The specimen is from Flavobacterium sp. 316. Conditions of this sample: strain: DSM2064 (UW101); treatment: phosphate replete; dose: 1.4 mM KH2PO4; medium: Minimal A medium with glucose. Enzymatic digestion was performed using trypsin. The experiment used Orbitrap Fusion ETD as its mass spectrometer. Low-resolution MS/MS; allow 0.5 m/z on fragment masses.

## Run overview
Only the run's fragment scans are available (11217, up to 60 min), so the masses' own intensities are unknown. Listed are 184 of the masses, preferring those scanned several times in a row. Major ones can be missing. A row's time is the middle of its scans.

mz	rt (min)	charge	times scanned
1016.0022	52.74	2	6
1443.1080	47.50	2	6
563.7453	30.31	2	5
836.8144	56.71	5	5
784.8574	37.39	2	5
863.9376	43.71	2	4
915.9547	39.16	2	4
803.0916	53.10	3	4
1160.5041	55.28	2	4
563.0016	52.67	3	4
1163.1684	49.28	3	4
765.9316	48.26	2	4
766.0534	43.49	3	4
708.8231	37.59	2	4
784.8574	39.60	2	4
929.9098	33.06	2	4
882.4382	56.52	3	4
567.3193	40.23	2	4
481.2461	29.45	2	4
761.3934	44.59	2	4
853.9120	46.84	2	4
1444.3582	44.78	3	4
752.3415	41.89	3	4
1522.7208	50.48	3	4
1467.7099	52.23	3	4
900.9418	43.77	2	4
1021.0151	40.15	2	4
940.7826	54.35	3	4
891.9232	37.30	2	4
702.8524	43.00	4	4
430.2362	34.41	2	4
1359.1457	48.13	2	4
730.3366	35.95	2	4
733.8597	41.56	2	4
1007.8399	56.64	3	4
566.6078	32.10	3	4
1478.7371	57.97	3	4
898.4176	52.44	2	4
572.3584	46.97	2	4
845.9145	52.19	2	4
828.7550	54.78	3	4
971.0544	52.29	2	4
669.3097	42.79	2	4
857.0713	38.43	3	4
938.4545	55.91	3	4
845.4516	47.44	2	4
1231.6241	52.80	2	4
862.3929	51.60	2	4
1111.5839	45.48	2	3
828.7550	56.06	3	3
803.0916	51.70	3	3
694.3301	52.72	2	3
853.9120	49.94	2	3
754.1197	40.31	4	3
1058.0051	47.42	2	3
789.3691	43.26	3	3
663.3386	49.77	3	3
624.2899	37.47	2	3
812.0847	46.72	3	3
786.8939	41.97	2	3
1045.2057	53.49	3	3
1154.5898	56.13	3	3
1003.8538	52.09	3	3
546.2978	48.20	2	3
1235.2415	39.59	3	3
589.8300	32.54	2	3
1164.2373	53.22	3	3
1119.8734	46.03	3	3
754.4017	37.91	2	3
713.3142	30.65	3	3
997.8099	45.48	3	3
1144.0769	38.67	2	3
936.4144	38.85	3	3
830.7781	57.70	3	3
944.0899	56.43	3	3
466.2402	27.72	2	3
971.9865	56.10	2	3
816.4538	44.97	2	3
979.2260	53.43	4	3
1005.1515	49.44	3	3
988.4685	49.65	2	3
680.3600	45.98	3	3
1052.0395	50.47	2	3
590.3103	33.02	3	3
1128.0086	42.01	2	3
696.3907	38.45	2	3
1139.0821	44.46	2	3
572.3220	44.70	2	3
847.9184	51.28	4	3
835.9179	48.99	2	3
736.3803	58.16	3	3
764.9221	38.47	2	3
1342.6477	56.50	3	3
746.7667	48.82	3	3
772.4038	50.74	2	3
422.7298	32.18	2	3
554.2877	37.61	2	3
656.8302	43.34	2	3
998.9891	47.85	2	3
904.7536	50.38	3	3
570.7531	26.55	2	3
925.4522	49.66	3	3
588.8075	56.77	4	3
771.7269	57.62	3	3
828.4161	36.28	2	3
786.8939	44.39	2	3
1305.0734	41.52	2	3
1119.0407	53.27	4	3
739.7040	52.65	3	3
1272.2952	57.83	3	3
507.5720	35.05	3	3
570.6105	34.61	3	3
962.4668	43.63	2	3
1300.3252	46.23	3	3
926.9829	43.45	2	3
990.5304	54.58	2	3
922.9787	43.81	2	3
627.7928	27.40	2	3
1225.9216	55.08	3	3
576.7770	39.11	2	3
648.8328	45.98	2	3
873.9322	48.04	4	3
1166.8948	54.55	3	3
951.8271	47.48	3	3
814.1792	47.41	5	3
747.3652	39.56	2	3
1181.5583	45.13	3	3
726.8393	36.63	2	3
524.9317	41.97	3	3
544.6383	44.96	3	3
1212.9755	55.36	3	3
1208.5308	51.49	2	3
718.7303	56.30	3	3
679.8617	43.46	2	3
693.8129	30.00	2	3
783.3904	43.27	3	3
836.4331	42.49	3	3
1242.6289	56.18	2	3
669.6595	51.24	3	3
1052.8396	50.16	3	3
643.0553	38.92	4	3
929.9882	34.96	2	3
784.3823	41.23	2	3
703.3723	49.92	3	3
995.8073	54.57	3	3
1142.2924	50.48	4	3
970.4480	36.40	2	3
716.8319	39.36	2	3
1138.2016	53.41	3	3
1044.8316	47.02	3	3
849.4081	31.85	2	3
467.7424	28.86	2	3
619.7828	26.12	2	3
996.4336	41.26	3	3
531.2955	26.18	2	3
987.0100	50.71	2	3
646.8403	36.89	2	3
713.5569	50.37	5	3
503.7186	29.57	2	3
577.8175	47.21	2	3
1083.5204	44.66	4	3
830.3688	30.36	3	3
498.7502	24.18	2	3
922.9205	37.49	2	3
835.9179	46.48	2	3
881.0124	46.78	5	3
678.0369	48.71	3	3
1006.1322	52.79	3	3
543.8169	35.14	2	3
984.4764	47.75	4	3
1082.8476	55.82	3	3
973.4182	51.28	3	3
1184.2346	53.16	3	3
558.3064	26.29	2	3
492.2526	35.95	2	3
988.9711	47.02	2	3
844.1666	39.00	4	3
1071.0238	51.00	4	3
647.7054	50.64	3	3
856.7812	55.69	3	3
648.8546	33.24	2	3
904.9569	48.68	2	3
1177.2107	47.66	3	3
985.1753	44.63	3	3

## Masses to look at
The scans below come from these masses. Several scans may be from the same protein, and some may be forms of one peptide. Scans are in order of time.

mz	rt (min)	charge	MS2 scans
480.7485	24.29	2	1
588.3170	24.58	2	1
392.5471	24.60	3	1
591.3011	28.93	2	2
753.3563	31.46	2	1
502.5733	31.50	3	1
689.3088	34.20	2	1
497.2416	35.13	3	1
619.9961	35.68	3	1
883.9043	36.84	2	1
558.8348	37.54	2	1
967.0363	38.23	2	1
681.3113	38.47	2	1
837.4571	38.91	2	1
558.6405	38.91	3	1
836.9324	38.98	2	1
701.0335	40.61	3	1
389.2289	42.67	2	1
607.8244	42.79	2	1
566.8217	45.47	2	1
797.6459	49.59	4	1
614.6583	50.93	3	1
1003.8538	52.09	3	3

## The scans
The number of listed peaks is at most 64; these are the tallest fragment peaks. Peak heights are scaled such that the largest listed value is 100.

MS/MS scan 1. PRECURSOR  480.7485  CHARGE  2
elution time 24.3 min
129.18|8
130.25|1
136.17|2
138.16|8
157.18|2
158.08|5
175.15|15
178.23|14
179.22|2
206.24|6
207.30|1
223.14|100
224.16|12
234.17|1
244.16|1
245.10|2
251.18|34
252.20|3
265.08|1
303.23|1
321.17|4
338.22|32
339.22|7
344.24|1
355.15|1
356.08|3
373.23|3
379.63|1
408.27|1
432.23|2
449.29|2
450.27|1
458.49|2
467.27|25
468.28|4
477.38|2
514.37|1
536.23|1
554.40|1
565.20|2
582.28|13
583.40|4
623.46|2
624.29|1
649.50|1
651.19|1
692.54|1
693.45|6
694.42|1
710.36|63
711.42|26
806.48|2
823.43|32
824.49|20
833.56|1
Rank 1: HIKDEYR
How sure: 99%
What each peak is: a2 223.14 | y5 710.36 | b2 251.18 | y6 823.43 | y2 338.22 | y5+i 711.42 | y3 467.27 | y6+i 824.49 | y1 175.15 | y4 582.28 | y5-NH3 693.45 | y1-NH3 158.08 | y2-NH3 321.17 | y4+i 583.40 | y3+i 468.28 | y6-NH3 806.48 | y3-H2O 449.29 | y5-NH3+i 694.42

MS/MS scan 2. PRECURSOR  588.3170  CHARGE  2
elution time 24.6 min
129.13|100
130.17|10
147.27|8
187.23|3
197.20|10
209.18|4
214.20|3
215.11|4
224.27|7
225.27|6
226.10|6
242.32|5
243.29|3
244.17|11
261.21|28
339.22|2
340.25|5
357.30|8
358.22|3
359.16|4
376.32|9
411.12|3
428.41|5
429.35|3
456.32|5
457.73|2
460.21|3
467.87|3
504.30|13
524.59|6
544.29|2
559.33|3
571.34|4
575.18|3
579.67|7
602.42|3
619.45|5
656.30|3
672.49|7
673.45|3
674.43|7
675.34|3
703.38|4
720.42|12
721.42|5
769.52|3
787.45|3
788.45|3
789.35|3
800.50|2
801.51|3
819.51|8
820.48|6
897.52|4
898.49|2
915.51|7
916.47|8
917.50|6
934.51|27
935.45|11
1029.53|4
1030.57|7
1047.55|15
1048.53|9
Rank 1: KLDVTDKDNK
How sure: 99%
What each peak is: y1-H2O 129.13 | y2 261.21 | y8 934.51 | y9 1047.55 | y4 504.30 | y6 720.42 | y2-NH3 244.17 | y8+i 935.45 | y3 376.32 | y9+i 1048.53 | y7 819.51 | y1 147.27 | y8-H2O 916.47 | b3 357.30 | b6 672.49 | y9-NH3 1030.57 | b8 915.51 | b2-H2O 224.27 | y7+i 820.48 | b4 456.32 | a4 428.41 | y5 619.45 | y6+i 721.42 | b3-NH3 340.25 | b2 242.32 | b8-H2O 897.52 | y3-NH3 359.16 | y6-NH3 703.38 | b6+i 673.45 | a2 214.20 | y8^2 467.87 | y5-NH3 602.42 | y7-H2O 801.51 | b3-H2O 339.22 | b7 800.50

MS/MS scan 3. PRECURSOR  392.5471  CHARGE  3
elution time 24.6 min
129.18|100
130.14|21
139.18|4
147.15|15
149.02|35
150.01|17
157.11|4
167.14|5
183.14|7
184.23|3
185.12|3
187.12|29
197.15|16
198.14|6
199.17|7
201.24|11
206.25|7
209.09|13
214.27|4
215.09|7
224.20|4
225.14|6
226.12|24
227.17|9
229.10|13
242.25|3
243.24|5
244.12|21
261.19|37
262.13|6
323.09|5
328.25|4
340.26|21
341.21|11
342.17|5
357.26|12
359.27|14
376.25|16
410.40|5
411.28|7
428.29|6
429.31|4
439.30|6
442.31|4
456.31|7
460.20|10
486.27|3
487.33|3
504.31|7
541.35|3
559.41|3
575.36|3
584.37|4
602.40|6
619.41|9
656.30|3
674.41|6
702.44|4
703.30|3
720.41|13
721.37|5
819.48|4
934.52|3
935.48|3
The same neutral mass as scan 2, in a different charge state and at about the same time. Shared peaks include scan 2's y1, y2, y3, y4, y5, y6, y7 and y8.
Rank 1: KLDVTDKDNK
How sure: 99%
What each peak is: y1-H2O 129.18 | y2 261.19 | b3-NH3 340.26 | y3 376.25 | y1 147.15 | y3-NH3 359.27 | y6 720.41 | b4^2 229.10 | b3 357.26 | y5 619.41 | y4 504.31 | b4 456.31 | b4-NH3 439.30 | y6+i 721.37 | y7^2 410.40 | y2-H2O 243.24 | y7 819.48 | b2-H2O 224.20 | a2 214.27 | y8 934.52 | y4-NH3 487.33 | y4-H2O 486.27 | b2 242.25

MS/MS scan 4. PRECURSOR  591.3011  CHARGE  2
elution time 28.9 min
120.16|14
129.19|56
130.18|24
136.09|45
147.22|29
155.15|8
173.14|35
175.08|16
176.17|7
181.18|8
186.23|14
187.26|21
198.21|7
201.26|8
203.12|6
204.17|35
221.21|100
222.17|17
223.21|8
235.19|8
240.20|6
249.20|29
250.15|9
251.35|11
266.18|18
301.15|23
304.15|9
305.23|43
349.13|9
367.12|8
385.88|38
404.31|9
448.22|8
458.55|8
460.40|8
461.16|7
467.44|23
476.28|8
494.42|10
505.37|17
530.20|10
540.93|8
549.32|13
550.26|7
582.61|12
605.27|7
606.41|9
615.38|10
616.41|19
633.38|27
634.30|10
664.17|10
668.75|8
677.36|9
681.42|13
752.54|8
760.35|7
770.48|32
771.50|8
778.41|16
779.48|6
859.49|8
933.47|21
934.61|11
Rank 1: TFYHQTVTGK
How sure: 99%
What each peak is: a2 221.21 | y1-H2O 129.19 | imm. Y 136.09 | y3 305.23 | y7^2 385.88 | y2 204.17 | y7 770.48 | y1 147.22 | b2 249.20 | y6 633.38 | y8^2 467.44 | y8 933.47 | y6-NH3 616.41 | y5 505.37 | b6 778.41 | imm. F 120.16 | y2-H2O 186.23 | b4 549.32 | precursor-H2O^2 582.61 | y8+i 934.61 | y6-H2O 615.38 | y6+i 634.30 | y4 404.31 | b5 677.36 | y7+i 771.50 | y9^2 540.93 | b7-H2O 859.49 | b6-H2O 760.35 | b6+i 779.48

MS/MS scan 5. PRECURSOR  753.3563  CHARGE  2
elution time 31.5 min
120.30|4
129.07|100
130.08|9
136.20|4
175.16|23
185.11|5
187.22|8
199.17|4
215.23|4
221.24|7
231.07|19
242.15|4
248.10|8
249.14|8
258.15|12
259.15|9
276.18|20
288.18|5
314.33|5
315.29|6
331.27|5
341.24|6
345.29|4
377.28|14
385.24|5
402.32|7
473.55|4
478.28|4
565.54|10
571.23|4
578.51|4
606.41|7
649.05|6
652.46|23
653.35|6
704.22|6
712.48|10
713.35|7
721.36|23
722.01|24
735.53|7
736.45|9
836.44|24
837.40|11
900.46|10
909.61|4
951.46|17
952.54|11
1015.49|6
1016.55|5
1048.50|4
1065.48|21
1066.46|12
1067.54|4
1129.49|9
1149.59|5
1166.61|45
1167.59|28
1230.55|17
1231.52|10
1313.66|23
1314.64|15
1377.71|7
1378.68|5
Rank 1: KFTNDM(+15.99)TSYNLR
How sure: 99%
What each peak is: b7-H2O 836.44 | y1 175.16 | b11-H2O 1313.66 | y5 652.46 | b2 276.18 | y10 1230.55 | b3 377.28 | b2-H2O 258.15 | y9^2 565.54 | y10+i 1231.52 | y7 900.46 | y9 1129.49 | y6-NH3 or b6-NH3 736.45 | a2 248.10 | y3 402.32 | b5 606.41 | y11 1377.71 | y5+i 653.35 | y8 1015.49 | y3-NH3 385.24 | y11+i 1378.68 | y2 288.18 | imm. Y 136.20

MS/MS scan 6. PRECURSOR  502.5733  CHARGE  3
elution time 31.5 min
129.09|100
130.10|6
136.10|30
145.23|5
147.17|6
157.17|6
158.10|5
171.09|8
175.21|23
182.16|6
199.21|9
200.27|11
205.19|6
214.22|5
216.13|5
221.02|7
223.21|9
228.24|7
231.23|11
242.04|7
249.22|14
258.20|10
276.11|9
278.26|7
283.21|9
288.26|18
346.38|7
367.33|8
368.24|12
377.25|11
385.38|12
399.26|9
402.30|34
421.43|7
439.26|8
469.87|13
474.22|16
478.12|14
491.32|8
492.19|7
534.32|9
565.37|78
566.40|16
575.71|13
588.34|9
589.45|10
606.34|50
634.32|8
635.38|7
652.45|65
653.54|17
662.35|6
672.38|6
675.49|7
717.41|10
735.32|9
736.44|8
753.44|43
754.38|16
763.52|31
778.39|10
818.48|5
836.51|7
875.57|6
The same neutral mass as scan 5, in a different charge state and at about the same time. Recurring here: that scan's b2, b5, y1, y2, y3 and y5.
Rank 1: KFTNDM(+15.99)TSYNLR
How sure: 99%
What each peak is: y4 565.37 | y5 652.45 | b5 606.34 | y6 753.44 | y3 402.30 | imm. Y 136.10 | y1 175.21 | y2 288.26 | y5+i 653.54 | b4-NH3 474.22 | y4+i 566.40 | y6+i 754.38 | b6-H2O^2 or y6-H2O^2 368.24 | b2-H2O 258.20 | b6-H2O 735.32 | b5-H2O 588.34 | b2 276.11 | y4^2 283.21 | b4 491.32 | b7-H2O 836.51 | y1-H2O 157.17

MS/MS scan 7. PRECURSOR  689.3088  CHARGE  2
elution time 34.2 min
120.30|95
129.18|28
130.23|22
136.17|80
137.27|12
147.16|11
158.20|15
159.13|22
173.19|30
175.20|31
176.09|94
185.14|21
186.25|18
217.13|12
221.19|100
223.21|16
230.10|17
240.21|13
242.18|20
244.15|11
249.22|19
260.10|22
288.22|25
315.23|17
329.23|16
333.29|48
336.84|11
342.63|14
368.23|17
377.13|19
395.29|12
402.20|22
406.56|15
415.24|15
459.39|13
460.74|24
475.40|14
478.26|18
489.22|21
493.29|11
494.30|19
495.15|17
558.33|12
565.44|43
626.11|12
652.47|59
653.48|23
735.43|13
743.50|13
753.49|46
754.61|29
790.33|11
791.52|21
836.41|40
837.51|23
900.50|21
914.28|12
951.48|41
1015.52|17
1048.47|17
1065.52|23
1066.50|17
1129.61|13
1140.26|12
Relative to scan 5, the neutral mass is about 128.10 Da lighter. Recurring here: scan 5's y1, y2, y3, y5, y7, y8 and y9. Moved by the same mass: that scan's b3 to 249.22 (b2 here), b5 to 478.26 (b4 here).
Rank 1: FTNDM(+15.99)TSYNLR
How sure: 99%
What each peak is: a2 221.19 | imm. Y 136.17 | y5 652.47 | y6 753.49 | y4 565.44 | y1 175.20 | y2 288.22 | y5+i 653.48 | y3 402.20 | y7 900.50 | b2 249.22 | b4 478.26 | y8 1015.52 | y1-NH3 158.20 | y9 1129.61 | y6-H2O 735.43

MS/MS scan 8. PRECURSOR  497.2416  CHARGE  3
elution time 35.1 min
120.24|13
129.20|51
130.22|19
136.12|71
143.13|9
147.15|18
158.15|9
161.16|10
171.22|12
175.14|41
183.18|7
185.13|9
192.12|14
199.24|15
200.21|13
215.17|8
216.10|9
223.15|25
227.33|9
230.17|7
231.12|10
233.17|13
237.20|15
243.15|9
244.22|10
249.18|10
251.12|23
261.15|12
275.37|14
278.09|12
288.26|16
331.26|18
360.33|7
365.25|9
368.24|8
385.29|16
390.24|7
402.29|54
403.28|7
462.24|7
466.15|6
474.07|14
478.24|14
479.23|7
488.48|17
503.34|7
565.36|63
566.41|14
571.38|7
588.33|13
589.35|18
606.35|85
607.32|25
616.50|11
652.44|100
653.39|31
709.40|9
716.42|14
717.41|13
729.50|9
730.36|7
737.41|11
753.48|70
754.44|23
Compared with scan 5, this peptide measures about 16.00 Da lighter. Shared peaks include scan 5's b5, y1, y2, y3 and y5.
Rank 1: KFTNDMTSYNLR
How sure: 99%
What each peak is: y5 652.44 | b5 606.35 | imm. Y 136.12 | y6 753.48 | y4 565.36 | y3 402.29 | y1 175.14 | y5+i 653.39 | b5+i 607.32 | y6+i 754.44 | b5-NH3 589.35 | y3-NH3 385.29 | y2 288.26 | y4+i 566.41 | imm. F 120.24 | b5-H2O 588.33 | b6 737.41 | y1-NH3 158.15 | y6-H2O^2 368.24 | y3+i 403.28

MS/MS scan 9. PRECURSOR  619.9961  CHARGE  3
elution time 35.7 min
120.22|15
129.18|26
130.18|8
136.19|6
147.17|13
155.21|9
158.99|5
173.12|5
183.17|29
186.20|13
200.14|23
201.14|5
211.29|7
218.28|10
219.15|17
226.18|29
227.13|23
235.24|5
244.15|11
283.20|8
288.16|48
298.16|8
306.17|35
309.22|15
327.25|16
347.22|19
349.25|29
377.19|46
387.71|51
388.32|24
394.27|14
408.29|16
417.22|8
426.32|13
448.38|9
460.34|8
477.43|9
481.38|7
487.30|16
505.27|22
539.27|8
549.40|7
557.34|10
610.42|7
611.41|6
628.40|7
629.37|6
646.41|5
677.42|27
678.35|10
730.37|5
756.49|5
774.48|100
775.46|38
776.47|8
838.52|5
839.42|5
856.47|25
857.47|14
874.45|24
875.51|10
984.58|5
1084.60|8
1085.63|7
Rank 1: GKVTD(+14.02)QSGSPLPGATVMAK
How sure: 65%
Other candidates: GK(+14.02)VTDQSGSPLPGATVMAK, probability 15%
What each peak is (top candidate): y8 774.48 | y8^2 387.71 | y8+i 775.46 | y3 349.25 | y7 677.42 | y1-H2O 129.18 | b18^2 or b9-H2O 856.47 | b9 874.45 | y2-H2O 200.14 | a5 487.30 | b8^2 394.27 | y1 147.17 | b2 186.20 | y7+i 678.35 | b9+i 875.51 | y2 218.28 | y4 448.38 | b10-H2O^2 477.43 | b11 1084.60 | b11+i 1085.63 | y5 549.40 | y10 984.58 | b14-H2O^2 646.41 | y8-H2O 756.49 | b7 730.37

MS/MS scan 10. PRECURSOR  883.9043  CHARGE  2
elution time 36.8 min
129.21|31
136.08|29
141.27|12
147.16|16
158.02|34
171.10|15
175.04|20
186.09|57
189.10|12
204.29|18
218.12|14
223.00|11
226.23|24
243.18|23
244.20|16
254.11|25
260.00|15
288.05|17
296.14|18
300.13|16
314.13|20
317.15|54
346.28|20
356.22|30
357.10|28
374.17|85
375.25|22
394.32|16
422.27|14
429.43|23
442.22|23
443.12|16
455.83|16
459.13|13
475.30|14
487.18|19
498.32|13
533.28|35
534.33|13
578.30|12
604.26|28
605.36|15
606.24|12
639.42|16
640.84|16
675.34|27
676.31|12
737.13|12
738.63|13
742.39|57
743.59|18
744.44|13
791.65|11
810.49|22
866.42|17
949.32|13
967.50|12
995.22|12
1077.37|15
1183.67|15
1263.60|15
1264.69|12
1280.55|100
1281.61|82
Rank 1: NAMGIPSEEYAASNNAK
How sure: 99%
What each peak is: y12 1280.55 | b4 374.17 | y12+i 1281.61 | b2 186.09 | b3 317.15 | y5 533.28 | a2 158.02 | y1-H2O 129.21 | b4-H2O 356.22 | imm. Y 136.08 | y6 604.26 | y7 675.34 | b4+i 375.25 | y3-H2O 314.13 | b5 487.18 | y12^2 640.84 | b3-NH3 300.13 | y1 147.16 | y11 1183.67 | y2 218.12 | y5+i 534.33 | y9 967.50 | y7+i 676.31 | y15^2 791.65

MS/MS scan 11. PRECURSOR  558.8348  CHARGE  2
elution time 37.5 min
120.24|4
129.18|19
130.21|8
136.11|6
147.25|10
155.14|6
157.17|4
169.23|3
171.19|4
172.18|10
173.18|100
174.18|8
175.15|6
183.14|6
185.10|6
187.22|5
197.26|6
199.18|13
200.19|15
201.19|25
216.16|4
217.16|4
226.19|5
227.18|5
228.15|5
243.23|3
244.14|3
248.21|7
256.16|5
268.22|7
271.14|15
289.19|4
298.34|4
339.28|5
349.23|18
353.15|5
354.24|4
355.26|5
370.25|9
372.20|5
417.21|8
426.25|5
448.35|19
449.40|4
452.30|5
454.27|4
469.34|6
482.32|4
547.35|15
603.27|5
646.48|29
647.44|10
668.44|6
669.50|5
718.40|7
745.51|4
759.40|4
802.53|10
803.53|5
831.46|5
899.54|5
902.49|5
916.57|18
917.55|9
Rank 1: SLNGVVVVTTK
How sure: 99%
What each peak is: a2 173.18 | y6 646.48 | b2 201.19 | y1-H2O 129.18 | y4 448.35 | y9 916.57 | y3 349.23 | y5 547.35 | y8 802.53 | y6+i 647.44 | y1 147.25 | y9+i 917.55 | y2 248.21 | b2-H2O 183.14 | y8+i 803.53 | b4-NH3 355.26 | y9-NH3 899.54 | b4 372.20 | y7 745.51 | b5-NH3 454.27 | y4+i 449.40

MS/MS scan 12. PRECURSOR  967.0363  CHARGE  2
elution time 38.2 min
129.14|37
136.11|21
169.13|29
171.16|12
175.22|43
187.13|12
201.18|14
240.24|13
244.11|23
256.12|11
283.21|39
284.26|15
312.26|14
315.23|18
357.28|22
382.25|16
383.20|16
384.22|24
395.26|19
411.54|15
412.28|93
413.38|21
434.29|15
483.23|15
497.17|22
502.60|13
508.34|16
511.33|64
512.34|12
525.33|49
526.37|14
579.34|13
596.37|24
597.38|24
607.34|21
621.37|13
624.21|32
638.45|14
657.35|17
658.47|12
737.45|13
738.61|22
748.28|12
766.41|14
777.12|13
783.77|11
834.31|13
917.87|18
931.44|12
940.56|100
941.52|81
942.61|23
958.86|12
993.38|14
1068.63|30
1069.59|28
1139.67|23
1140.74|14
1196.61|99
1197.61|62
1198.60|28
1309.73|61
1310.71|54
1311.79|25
Rank 1: none found

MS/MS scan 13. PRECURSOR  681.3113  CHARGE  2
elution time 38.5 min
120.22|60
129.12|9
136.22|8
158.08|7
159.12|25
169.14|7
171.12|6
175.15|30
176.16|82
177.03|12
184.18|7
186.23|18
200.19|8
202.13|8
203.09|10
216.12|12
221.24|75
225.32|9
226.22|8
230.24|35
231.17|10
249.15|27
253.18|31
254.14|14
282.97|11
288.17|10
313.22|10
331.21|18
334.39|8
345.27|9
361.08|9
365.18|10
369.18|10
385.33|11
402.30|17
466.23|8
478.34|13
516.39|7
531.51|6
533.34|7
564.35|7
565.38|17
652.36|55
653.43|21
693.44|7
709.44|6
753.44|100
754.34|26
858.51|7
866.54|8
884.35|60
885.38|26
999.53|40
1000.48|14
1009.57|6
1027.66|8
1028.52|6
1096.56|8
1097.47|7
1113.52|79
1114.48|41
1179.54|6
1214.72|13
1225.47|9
Against scan 7, the neutral mass is about 16.00 Da lighter. The peaks in common include scan 7's b2, b4, y1, y2, y3, y4, y5 and y6. Moved by the same mass: scan 7's y7 to 884.35, y8 to 999.53, y9 to 1113.52.
Rank 1: FTNDMTSYNLR
How sure: 99%
What each peak is: y6 753.44 | y9 1113.52 | a2 221.24 | y7 884.35 | y5 652.36 | y9+i 1114.48 | y8 999.53 | y1 175.15 | b2 249.15 | y6+i 754.34 | y7+i 885.38 | y5+i 653.43 | y3 402.30 | y4 565.38 | y8+i 1000.48 | b4 478.34 | y10 1214.72 | y3-NH3 385.33 | y2 288.17 | b3-H2O 345.27 | imm. Y 136.22 | y7-H2O 866.54 | y9-NH3 1096.56 | b6-NH3 693.44 | y1-NH3 158.08

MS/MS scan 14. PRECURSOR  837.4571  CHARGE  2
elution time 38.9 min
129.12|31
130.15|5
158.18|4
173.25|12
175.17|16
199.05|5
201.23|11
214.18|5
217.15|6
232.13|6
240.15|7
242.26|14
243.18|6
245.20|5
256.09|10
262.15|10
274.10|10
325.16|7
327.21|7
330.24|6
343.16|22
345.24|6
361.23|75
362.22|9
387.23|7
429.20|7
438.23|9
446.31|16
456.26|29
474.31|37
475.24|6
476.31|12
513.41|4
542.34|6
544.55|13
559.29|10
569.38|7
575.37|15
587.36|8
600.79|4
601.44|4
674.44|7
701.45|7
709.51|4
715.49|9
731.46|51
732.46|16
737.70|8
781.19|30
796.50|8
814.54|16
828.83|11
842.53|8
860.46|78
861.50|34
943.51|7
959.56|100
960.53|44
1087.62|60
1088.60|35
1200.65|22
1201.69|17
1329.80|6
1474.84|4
Rank 1: ISGTELKVDGVVDVSR
How sure: 99%
What each peak is: y3 361.23 | y7 731.46 | y15^2 781.19 | y3-H2O 343.16 | y1 175.17 | y7+i 732.46 | y5 575.37 | y4 476.31 | a2 173.25 | precursor-H2O^2 828.83 | b2 201.23 | y2 262.15 | y3+i 362.22 | y14^2 737.70 | b9 943.51 | b3-H2O 240.15 | a7 701.45 | y6 674.44 | y2-NH3 245.20 | y1-NH3 158.18 | b6 601.44

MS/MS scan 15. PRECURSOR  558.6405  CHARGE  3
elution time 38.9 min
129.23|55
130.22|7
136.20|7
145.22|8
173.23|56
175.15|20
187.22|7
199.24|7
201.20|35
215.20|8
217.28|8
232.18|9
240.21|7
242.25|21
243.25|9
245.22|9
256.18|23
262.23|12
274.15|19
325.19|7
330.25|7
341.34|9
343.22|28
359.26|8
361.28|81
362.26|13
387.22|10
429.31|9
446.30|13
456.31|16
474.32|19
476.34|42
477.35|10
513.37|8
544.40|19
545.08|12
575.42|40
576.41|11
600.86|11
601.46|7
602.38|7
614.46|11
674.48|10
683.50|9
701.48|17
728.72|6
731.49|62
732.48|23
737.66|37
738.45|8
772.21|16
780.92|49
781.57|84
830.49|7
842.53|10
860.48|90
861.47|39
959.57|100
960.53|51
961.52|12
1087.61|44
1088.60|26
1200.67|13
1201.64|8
The same neutral mass as scan 14, at another charge and at about the same time. Recurring here: that scan's y2, y3, y4, y5, y6, y7, y14^2 and y15^2.
Rank 1: ISGTELKVDGVVDVSR
How sure: 99%
What each peak is: y3 361.28 | y7 731.49 | a2 173.23 | y15^2 780.92 | y4 476.34 | y5 575.42 | y14^2 737.66 | b2 201.20 | y3-H2O 343.22 | y7+i 732.48 | y1 175.15 | a7 701.48 | y15-H2O^2 772.21 | y3+i 362.26 | y2 262.23 | y5+i 576.41 | y4+i 477.35 | y6 674.48 | b4-H2O 341.34 | y2-NH3 245.22 | b4 359.26 | b6 601.46 | b3-H2O 240.21

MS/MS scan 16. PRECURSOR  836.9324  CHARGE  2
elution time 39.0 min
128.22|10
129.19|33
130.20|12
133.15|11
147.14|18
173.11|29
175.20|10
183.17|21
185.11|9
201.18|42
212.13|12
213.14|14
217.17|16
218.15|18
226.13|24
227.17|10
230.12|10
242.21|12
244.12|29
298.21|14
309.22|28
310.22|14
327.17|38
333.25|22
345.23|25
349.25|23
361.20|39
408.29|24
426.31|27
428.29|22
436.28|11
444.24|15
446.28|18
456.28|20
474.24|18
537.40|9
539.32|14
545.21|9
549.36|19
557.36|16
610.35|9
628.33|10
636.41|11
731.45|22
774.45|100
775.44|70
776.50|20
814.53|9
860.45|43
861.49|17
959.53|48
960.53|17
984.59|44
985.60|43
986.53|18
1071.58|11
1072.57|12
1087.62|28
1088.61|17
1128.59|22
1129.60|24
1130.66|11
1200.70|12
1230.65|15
Rank 1: no peptide assigned

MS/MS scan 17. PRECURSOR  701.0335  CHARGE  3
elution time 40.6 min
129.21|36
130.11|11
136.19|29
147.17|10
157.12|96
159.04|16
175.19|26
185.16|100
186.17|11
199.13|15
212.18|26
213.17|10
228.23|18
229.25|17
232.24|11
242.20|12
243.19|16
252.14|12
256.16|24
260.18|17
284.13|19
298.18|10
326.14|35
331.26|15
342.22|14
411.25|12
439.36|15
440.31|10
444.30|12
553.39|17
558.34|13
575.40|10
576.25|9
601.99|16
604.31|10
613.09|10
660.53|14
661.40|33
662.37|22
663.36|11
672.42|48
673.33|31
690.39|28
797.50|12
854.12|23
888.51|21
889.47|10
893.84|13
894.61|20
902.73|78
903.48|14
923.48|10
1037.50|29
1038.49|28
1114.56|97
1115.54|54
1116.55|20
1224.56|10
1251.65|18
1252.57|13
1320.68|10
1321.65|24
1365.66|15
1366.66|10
Rank 1: AIIPNNINHPESEPMIVGR
How sure: 99%
What each peak is: b2 185.16 | y10 1114.56 | a2 or y1-H2O 157.12 | y16^2 902.73 | y10+i 1115.54 | y6 672.42 | y1 175.19 | y15^2 854.12 | y8 888.51 | y11 1251.65 | y12 1365.66 | y3 331.26 | y11+i 1252.57 | y4 444.30 | y2 232.24 | b3 298.18 | y12+i 1366.66 | y8+i 889.47 | y5 575.40

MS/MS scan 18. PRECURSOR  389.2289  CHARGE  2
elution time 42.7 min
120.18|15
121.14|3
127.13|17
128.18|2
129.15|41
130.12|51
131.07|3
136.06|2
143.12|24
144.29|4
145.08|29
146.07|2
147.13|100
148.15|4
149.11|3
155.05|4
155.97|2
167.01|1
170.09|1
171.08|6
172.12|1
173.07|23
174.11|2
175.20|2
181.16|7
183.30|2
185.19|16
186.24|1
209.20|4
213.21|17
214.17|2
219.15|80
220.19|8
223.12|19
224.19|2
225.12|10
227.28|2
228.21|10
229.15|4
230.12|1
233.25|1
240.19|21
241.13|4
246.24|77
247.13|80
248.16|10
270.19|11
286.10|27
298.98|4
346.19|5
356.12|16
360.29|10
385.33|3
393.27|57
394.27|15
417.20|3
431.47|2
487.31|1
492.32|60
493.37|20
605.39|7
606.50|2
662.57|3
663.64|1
Rank 1: DGLVFVK
How sure: 99%
What each peak is: y1 147.13 | y4^2 247.13 | y2 246.24 | y4 492.32 | y3 393.27 | y1-NH3 130.12 | y1-H2O 129.15 | a2 145.08 | b3 286.10 | b2 173.07 | y4+i 493.37 | y3+i 394.27 | imm. F 120.18 | y2-H2O 228.21 | y5 605.39 | b2-H2O 155.05 | y6 662.57 | b4 385.33 | y5+i 606.50 | y6+i 663.64

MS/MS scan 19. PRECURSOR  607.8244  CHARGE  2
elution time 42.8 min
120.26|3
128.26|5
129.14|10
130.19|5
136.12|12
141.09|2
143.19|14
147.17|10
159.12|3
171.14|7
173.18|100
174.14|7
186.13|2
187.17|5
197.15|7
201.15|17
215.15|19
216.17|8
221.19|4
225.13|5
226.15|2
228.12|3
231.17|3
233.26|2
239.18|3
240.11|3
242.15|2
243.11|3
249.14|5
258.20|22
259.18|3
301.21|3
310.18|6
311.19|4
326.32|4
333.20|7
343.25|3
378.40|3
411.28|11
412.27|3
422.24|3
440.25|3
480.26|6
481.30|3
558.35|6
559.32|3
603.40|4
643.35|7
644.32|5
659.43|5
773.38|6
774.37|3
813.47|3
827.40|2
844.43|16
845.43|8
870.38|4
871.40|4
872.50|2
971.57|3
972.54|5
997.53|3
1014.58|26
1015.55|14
Rank 1: SIGLANTFTYK
How sure: 99%
What each peak is: a2 173.18 | y9 1014.58 | b3 258.20 | b2 201.15 | y7 844.43 | y9+i 1015.55 | imm. Y 136.12 | y3 411.28 | y1 147.17 | y1-H2O 129.14 | y7+i 845.43 | y6 773.38 | y4 558.35 | y2 310.18 | y5 659.43 | y3+i 412.27 | y6+i 774.37 | y9-NH3 997.53 | imm. F 120.26 | y4+i 559.32 | a4 343.25 | y7-NH3 827.40

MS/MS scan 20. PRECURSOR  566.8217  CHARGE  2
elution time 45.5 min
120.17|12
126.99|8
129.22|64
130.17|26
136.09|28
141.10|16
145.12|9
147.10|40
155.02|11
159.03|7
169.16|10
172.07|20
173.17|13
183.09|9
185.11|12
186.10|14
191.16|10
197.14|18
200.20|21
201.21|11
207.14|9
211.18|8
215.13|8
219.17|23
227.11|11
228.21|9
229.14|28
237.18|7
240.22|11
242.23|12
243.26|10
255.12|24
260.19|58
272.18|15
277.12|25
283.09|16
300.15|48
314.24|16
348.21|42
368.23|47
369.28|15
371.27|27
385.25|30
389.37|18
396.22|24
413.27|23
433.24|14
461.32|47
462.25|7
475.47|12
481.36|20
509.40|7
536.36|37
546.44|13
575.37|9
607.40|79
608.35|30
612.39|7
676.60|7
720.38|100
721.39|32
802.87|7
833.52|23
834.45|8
Rank 1: AGGNIIAFEIK
How sure: 99%
What each peak is: y6 720.38 | y5 607.40 | b2 129.22 | y2 260.19 | b4 300.15 | y1 147.10 | y4 536.36 | y6+i 721.39 | y5+i 608.35 | y3-H2O 371.27 | b5-NH3 396.22 | b5 413.27 | y7 833.52 | y3 389.37 | b4-NH3 283.09 | a4 272.18 | b3 186.10 | y2-H2O 242.23 | imm. F 120.17 | y7+i 834.45 | b6-NH3 509.40

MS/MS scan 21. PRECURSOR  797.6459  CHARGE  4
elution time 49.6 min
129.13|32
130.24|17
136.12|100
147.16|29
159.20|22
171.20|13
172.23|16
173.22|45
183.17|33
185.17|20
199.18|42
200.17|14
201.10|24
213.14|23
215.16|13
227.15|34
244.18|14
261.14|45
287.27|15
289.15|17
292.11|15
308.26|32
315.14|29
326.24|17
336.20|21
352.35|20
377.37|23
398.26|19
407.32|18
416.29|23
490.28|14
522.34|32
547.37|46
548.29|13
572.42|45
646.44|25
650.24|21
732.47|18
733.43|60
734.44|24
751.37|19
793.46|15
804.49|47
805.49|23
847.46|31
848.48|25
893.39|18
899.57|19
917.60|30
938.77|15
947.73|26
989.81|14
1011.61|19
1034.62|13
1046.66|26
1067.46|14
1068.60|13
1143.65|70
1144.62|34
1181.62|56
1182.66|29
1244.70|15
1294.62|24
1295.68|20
Rank 1: GLHVEPIDYGNVPGC(+57.02)TYATPEIASVGLTEK
How sure: 99%
What each peak is: imm. Y 136.12 | y11 1143.65 | y7 733.43 | y8 804.49 | y5 547.37 | y11^2 572.42 | y11+i 1144.62 | b3 308.26 | y1-H2O 129.13 | y9 917.60 | y1 147.16 | y10 1046.66 | y18^2 947.73 | y6 646.44 | b12 1294.62 | y7+i 734.44 | y3 377.37 | y8+i 805.49 | b12+i 1295.68 | b4 407.32 | y12 1244.70 | precursor-H2O^4 793.46 | y4 490.28 | y5+i 548.29 | b2 171.20

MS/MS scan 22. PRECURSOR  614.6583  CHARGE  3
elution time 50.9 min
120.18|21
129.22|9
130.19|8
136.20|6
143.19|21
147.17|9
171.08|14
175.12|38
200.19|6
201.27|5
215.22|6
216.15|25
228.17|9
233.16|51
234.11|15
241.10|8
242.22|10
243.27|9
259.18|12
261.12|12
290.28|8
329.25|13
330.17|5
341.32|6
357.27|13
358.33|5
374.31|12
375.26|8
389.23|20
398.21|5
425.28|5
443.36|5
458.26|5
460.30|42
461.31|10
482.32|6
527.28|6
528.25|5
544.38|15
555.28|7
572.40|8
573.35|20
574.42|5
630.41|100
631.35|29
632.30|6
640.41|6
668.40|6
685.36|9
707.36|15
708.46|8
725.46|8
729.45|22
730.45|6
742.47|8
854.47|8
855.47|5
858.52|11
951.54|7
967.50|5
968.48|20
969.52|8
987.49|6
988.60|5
Rank 1: TNIENIGLEEVGIAVDR
How sure: 99%
What each peak is: y6 630.41 | y4 460.30 | y1 175.12 | y6+i 631.35 | b2 216.15 | y7 729.45 | y5 573.35 | y3 389.23 | b3 329.25 | y8 858.52 | y4+i 461.31 | b6 685.36 | b7-NH3 725.46 | y2 290.28 | b5 572.40 | b7 742.47 | b6-NH3 668.40 | y7+i 730.45 | y9 987.49 | b4 458.26 | b9-NH3 967.50 | y4-NH3 443.36 | y5+i 574.42

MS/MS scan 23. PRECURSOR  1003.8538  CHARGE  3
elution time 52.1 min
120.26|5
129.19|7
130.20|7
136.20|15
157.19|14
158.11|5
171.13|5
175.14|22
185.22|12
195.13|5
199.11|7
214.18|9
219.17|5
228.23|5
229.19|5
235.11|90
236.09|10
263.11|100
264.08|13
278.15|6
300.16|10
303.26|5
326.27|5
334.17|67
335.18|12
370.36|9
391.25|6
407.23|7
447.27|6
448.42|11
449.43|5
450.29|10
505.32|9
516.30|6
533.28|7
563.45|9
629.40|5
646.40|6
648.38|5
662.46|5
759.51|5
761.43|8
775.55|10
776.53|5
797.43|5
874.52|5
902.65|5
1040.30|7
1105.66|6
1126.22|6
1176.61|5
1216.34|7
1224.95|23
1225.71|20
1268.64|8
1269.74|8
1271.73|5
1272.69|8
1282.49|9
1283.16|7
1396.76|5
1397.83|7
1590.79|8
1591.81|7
Rank 1: DFAIDPTGNYLLVGHQYTNDIVIFKR
How sure: 99%
What each peak is: b2 263.11 | a2 235.11 | b3 334.17 | y21^2 1224.95 | y1 175.14 | imm. Y 136.20 | y1-H2O 157.19 | y3 450.29 | y6 775.55 | y4 563.45 | y22^2 1282.49 | y10 1268.64 | y13 1590.79 | y10+i 1269.74 | y13+i 1591.81 | y17^2 1040.30 | y9 1105.66 | b4 447.27 | y20^2 1176.61 | y5 662.46 | y2 303.26 | y11 1396.76 | y6+i 776.53 | b23-H2O^2 1271.73

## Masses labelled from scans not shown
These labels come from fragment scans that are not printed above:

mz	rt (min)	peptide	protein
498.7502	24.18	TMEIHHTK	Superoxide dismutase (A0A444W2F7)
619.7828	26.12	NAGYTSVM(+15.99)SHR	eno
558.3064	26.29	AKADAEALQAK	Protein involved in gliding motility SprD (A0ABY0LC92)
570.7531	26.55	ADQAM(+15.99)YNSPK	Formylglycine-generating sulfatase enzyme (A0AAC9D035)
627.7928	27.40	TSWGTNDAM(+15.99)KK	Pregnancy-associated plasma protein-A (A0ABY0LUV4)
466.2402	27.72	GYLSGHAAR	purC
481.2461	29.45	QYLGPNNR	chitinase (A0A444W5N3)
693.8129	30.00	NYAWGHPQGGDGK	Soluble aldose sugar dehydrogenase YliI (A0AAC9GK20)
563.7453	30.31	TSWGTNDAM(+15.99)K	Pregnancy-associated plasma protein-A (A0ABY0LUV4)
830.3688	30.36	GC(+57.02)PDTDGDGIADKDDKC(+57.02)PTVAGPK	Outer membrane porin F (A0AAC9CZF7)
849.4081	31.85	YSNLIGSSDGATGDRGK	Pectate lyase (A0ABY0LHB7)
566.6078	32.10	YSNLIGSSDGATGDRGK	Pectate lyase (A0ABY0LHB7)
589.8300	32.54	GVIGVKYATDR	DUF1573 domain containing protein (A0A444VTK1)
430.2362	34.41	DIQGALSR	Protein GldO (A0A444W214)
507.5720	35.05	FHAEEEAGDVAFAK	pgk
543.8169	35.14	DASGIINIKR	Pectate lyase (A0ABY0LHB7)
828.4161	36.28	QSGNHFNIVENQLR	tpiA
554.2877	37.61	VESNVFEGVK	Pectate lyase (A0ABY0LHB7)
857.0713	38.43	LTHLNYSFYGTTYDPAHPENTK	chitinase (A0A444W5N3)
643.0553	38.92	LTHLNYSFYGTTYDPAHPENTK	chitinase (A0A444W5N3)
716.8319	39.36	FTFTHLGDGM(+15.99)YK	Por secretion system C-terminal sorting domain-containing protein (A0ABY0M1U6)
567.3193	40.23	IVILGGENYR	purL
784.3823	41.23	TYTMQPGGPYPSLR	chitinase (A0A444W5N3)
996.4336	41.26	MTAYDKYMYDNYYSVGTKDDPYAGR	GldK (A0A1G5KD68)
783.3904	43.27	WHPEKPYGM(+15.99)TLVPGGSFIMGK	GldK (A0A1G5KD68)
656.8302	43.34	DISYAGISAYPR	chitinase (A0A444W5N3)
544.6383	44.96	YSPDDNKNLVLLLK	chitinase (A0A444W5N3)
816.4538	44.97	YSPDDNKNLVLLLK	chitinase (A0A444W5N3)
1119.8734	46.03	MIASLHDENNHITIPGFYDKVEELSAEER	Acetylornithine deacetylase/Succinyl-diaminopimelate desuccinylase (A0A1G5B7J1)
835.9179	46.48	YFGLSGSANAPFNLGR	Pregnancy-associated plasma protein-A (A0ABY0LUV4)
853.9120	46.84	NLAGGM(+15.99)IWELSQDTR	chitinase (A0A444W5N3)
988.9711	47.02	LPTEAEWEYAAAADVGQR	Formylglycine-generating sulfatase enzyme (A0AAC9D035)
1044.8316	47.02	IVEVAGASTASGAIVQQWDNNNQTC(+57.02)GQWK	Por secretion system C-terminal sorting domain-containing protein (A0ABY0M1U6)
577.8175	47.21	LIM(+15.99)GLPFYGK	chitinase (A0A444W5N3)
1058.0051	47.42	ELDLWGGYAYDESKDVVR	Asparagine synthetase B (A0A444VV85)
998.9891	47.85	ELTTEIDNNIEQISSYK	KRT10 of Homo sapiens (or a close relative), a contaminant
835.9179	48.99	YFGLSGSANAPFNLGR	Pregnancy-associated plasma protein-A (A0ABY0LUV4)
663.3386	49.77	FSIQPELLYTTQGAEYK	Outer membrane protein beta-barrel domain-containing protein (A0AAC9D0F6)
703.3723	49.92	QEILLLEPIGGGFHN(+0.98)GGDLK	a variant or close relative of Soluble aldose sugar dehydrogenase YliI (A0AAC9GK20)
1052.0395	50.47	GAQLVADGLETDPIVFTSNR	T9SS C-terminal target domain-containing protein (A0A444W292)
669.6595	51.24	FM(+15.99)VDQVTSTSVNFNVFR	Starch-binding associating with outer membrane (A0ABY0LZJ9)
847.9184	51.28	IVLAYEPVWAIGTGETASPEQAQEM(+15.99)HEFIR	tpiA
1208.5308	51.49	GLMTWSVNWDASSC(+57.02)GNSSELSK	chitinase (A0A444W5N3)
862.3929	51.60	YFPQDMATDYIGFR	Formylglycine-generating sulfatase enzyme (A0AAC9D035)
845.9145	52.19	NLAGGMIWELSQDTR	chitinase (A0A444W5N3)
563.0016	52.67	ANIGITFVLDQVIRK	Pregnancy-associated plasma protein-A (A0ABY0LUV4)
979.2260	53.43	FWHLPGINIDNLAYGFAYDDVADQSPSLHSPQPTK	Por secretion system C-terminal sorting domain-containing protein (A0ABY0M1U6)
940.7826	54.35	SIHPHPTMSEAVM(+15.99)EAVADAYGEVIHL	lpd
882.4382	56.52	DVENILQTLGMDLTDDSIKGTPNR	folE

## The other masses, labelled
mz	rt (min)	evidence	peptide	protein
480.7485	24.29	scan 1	HIKDEYR	Carbonic anhydrase 2 (A0A444W505)
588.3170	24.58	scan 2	KLDVTDKDNK	lpd
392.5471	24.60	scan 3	KLDVTDKDNK	lpd
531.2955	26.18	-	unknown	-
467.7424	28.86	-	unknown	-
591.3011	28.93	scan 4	TFYHQTVTGK	Peptidase M1, membrane alanine aminopeptidase (A0A444VYJ3)
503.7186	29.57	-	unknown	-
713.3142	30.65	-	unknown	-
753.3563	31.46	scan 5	KFTNDM(+15.99)TSYNLR	TonB-dependent receptor, plug (A0A444VYC0)
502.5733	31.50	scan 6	KFTNDM(+15.99)TSYNLR	TonB-dependent receptor, plug (A0A444VYC0)
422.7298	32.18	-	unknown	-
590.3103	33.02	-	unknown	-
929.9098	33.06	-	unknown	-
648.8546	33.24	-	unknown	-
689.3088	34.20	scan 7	FTNDM(+15.99)TSYNLR	TonB-dependent receptor, plug (A0A444VYC0)
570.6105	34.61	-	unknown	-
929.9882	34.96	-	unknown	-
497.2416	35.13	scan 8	KFTNDMTSYNLR	TonB-dependent receptor, plug (A0A444VYC0)
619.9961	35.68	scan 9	GKVTD(+14.02)QSGSPLPGATVMAK (uncertain)	TonB-dependent receptor, plug (A0A444VYC0), if the peptide is right
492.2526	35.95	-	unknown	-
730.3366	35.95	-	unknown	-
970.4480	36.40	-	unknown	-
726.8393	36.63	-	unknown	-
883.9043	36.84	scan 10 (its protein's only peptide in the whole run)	NAMGIPSEEYAASNNAK	Uncharacterized conserved protein, DUF2141 family (A0ABY0LV36) (rests on one peptide)
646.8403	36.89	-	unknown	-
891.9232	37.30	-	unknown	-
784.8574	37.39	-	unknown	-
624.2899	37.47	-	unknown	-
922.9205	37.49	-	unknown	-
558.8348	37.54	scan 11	SLNGVVVVTTK	TonB-dependent receptor, plug (A0A444VYC0)
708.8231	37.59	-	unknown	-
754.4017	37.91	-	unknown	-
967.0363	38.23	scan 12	unknown	-
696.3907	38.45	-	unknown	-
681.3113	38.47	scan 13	FTNDMTSYNLR	TonB-dependent receptor, plug (A0A444VYC0)
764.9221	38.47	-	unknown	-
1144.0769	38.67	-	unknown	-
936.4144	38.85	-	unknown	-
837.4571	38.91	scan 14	ISGTELKVDGVVDVSR	TonB-dependent receptor, plug (A0A444VYC0)
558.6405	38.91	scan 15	ISGTELKVDGVVDVSR	TonB-dependent receptor, plug (A0A444VYC0)
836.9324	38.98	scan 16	unknown	-
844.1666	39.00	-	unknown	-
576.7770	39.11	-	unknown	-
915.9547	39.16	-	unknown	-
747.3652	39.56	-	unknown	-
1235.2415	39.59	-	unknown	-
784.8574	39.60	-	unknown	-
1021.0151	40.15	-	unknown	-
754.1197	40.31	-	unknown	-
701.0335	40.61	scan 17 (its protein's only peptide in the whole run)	AIIPNNINHPESEPMIVGR	thiC (rests on one peptide)
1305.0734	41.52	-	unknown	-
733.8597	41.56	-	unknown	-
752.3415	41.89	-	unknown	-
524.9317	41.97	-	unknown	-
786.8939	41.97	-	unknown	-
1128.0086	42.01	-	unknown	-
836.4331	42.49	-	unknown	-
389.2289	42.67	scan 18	DGLVFVK	Lipoprotein (A0AAC9D0R8)
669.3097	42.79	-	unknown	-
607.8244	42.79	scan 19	SIGLANTFTYK	TonB-dependent receptor, plug (A0A444VYC0)
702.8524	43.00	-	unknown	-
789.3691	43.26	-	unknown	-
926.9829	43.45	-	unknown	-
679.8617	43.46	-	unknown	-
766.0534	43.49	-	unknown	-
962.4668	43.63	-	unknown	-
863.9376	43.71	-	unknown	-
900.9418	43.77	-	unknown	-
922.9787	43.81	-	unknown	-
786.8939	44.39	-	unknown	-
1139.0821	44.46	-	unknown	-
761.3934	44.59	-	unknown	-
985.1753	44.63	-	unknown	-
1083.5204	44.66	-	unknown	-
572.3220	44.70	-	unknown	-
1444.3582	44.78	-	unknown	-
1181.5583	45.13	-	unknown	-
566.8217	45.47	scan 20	AGGNIIAFEIK	metZ
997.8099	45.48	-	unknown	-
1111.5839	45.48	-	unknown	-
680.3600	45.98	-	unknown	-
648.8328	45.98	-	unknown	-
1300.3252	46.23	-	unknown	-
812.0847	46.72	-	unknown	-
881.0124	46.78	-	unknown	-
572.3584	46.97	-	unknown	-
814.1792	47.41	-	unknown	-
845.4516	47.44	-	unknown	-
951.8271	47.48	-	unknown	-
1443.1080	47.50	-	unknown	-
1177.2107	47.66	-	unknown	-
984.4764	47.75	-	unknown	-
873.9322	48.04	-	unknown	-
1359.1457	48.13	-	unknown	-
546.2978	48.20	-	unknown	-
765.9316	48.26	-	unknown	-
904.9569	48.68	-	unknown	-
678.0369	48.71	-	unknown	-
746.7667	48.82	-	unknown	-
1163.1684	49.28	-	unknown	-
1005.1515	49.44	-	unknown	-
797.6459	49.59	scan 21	GLHVEPIDYGNVPGC(+57.02)TYATPEIASVGLTEK	lpd
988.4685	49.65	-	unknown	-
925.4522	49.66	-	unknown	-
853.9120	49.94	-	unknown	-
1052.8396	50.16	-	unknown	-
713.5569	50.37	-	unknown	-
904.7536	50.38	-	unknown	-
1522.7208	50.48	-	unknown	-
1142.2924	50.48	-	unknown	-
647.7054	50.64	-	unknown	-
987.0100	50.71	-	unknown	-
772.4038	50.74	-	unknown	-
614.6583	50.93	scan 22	TNIENIGLEEVGIAVDR	lpd
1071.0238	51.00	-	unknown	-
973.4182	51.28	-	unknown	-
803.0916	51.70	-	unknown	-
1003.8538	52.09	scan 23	DFAIDPTGNYLLVGHQYTNDIVIFKR	6-phosphogluconolactonase (A0AAC9GHQ8)
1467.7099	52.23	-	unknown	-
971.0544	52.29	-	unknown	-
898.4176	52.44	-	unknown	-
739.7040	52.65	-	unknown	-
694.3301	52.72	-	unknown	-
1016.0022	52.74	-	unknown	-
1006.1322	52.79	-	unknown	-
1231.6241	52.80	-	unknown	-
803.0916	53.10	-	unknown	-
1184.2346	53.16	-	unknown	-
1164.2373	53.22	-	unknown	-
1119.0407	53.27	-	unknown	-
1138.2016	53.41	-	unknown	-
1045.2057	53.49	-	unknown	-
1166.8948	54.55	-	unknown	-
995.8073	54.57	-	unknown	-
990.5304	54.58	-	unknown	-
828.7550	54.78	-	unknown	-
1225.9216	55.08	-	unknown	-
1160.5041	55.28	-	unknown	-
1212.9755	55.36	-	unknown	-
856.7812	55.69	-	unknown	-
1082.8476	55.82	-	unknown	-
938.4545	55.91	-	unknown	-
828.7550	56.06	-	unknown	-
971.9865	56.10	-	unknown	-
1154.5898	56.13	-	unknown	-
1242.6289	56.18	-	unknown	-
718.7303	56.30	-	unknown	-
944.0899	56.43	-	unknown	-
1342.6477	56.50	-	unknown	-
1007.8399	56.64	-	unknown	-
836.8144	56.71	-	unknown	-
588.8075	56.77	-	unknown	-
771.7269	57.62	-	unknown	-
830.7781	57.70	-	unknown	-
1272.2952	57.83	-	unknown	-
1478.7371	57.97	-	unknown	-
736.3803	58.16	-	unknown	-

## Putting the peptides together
- Scans 2, 3, 21 and 22: 3 peptides of Dihydrolipoyl dehydrogenase (lpd, A0AAC9GJ50, Flavobacterium anhuiense). These scans cover residues 119-128, 271-287 and 332-361 of its 462 residues.
- Scans 5, 6, 7, 8, 11, 13, 14, 15 and 19: 5 peptides of TonB-dependent receptor, plug (NU08_2201, A0A444VYC0, Flavobacterium anhuiense). These scans cover residues 243-258, 356-366, 703-714 and 1071-1081 of its 1241 residues. Scan 9 may belong here too.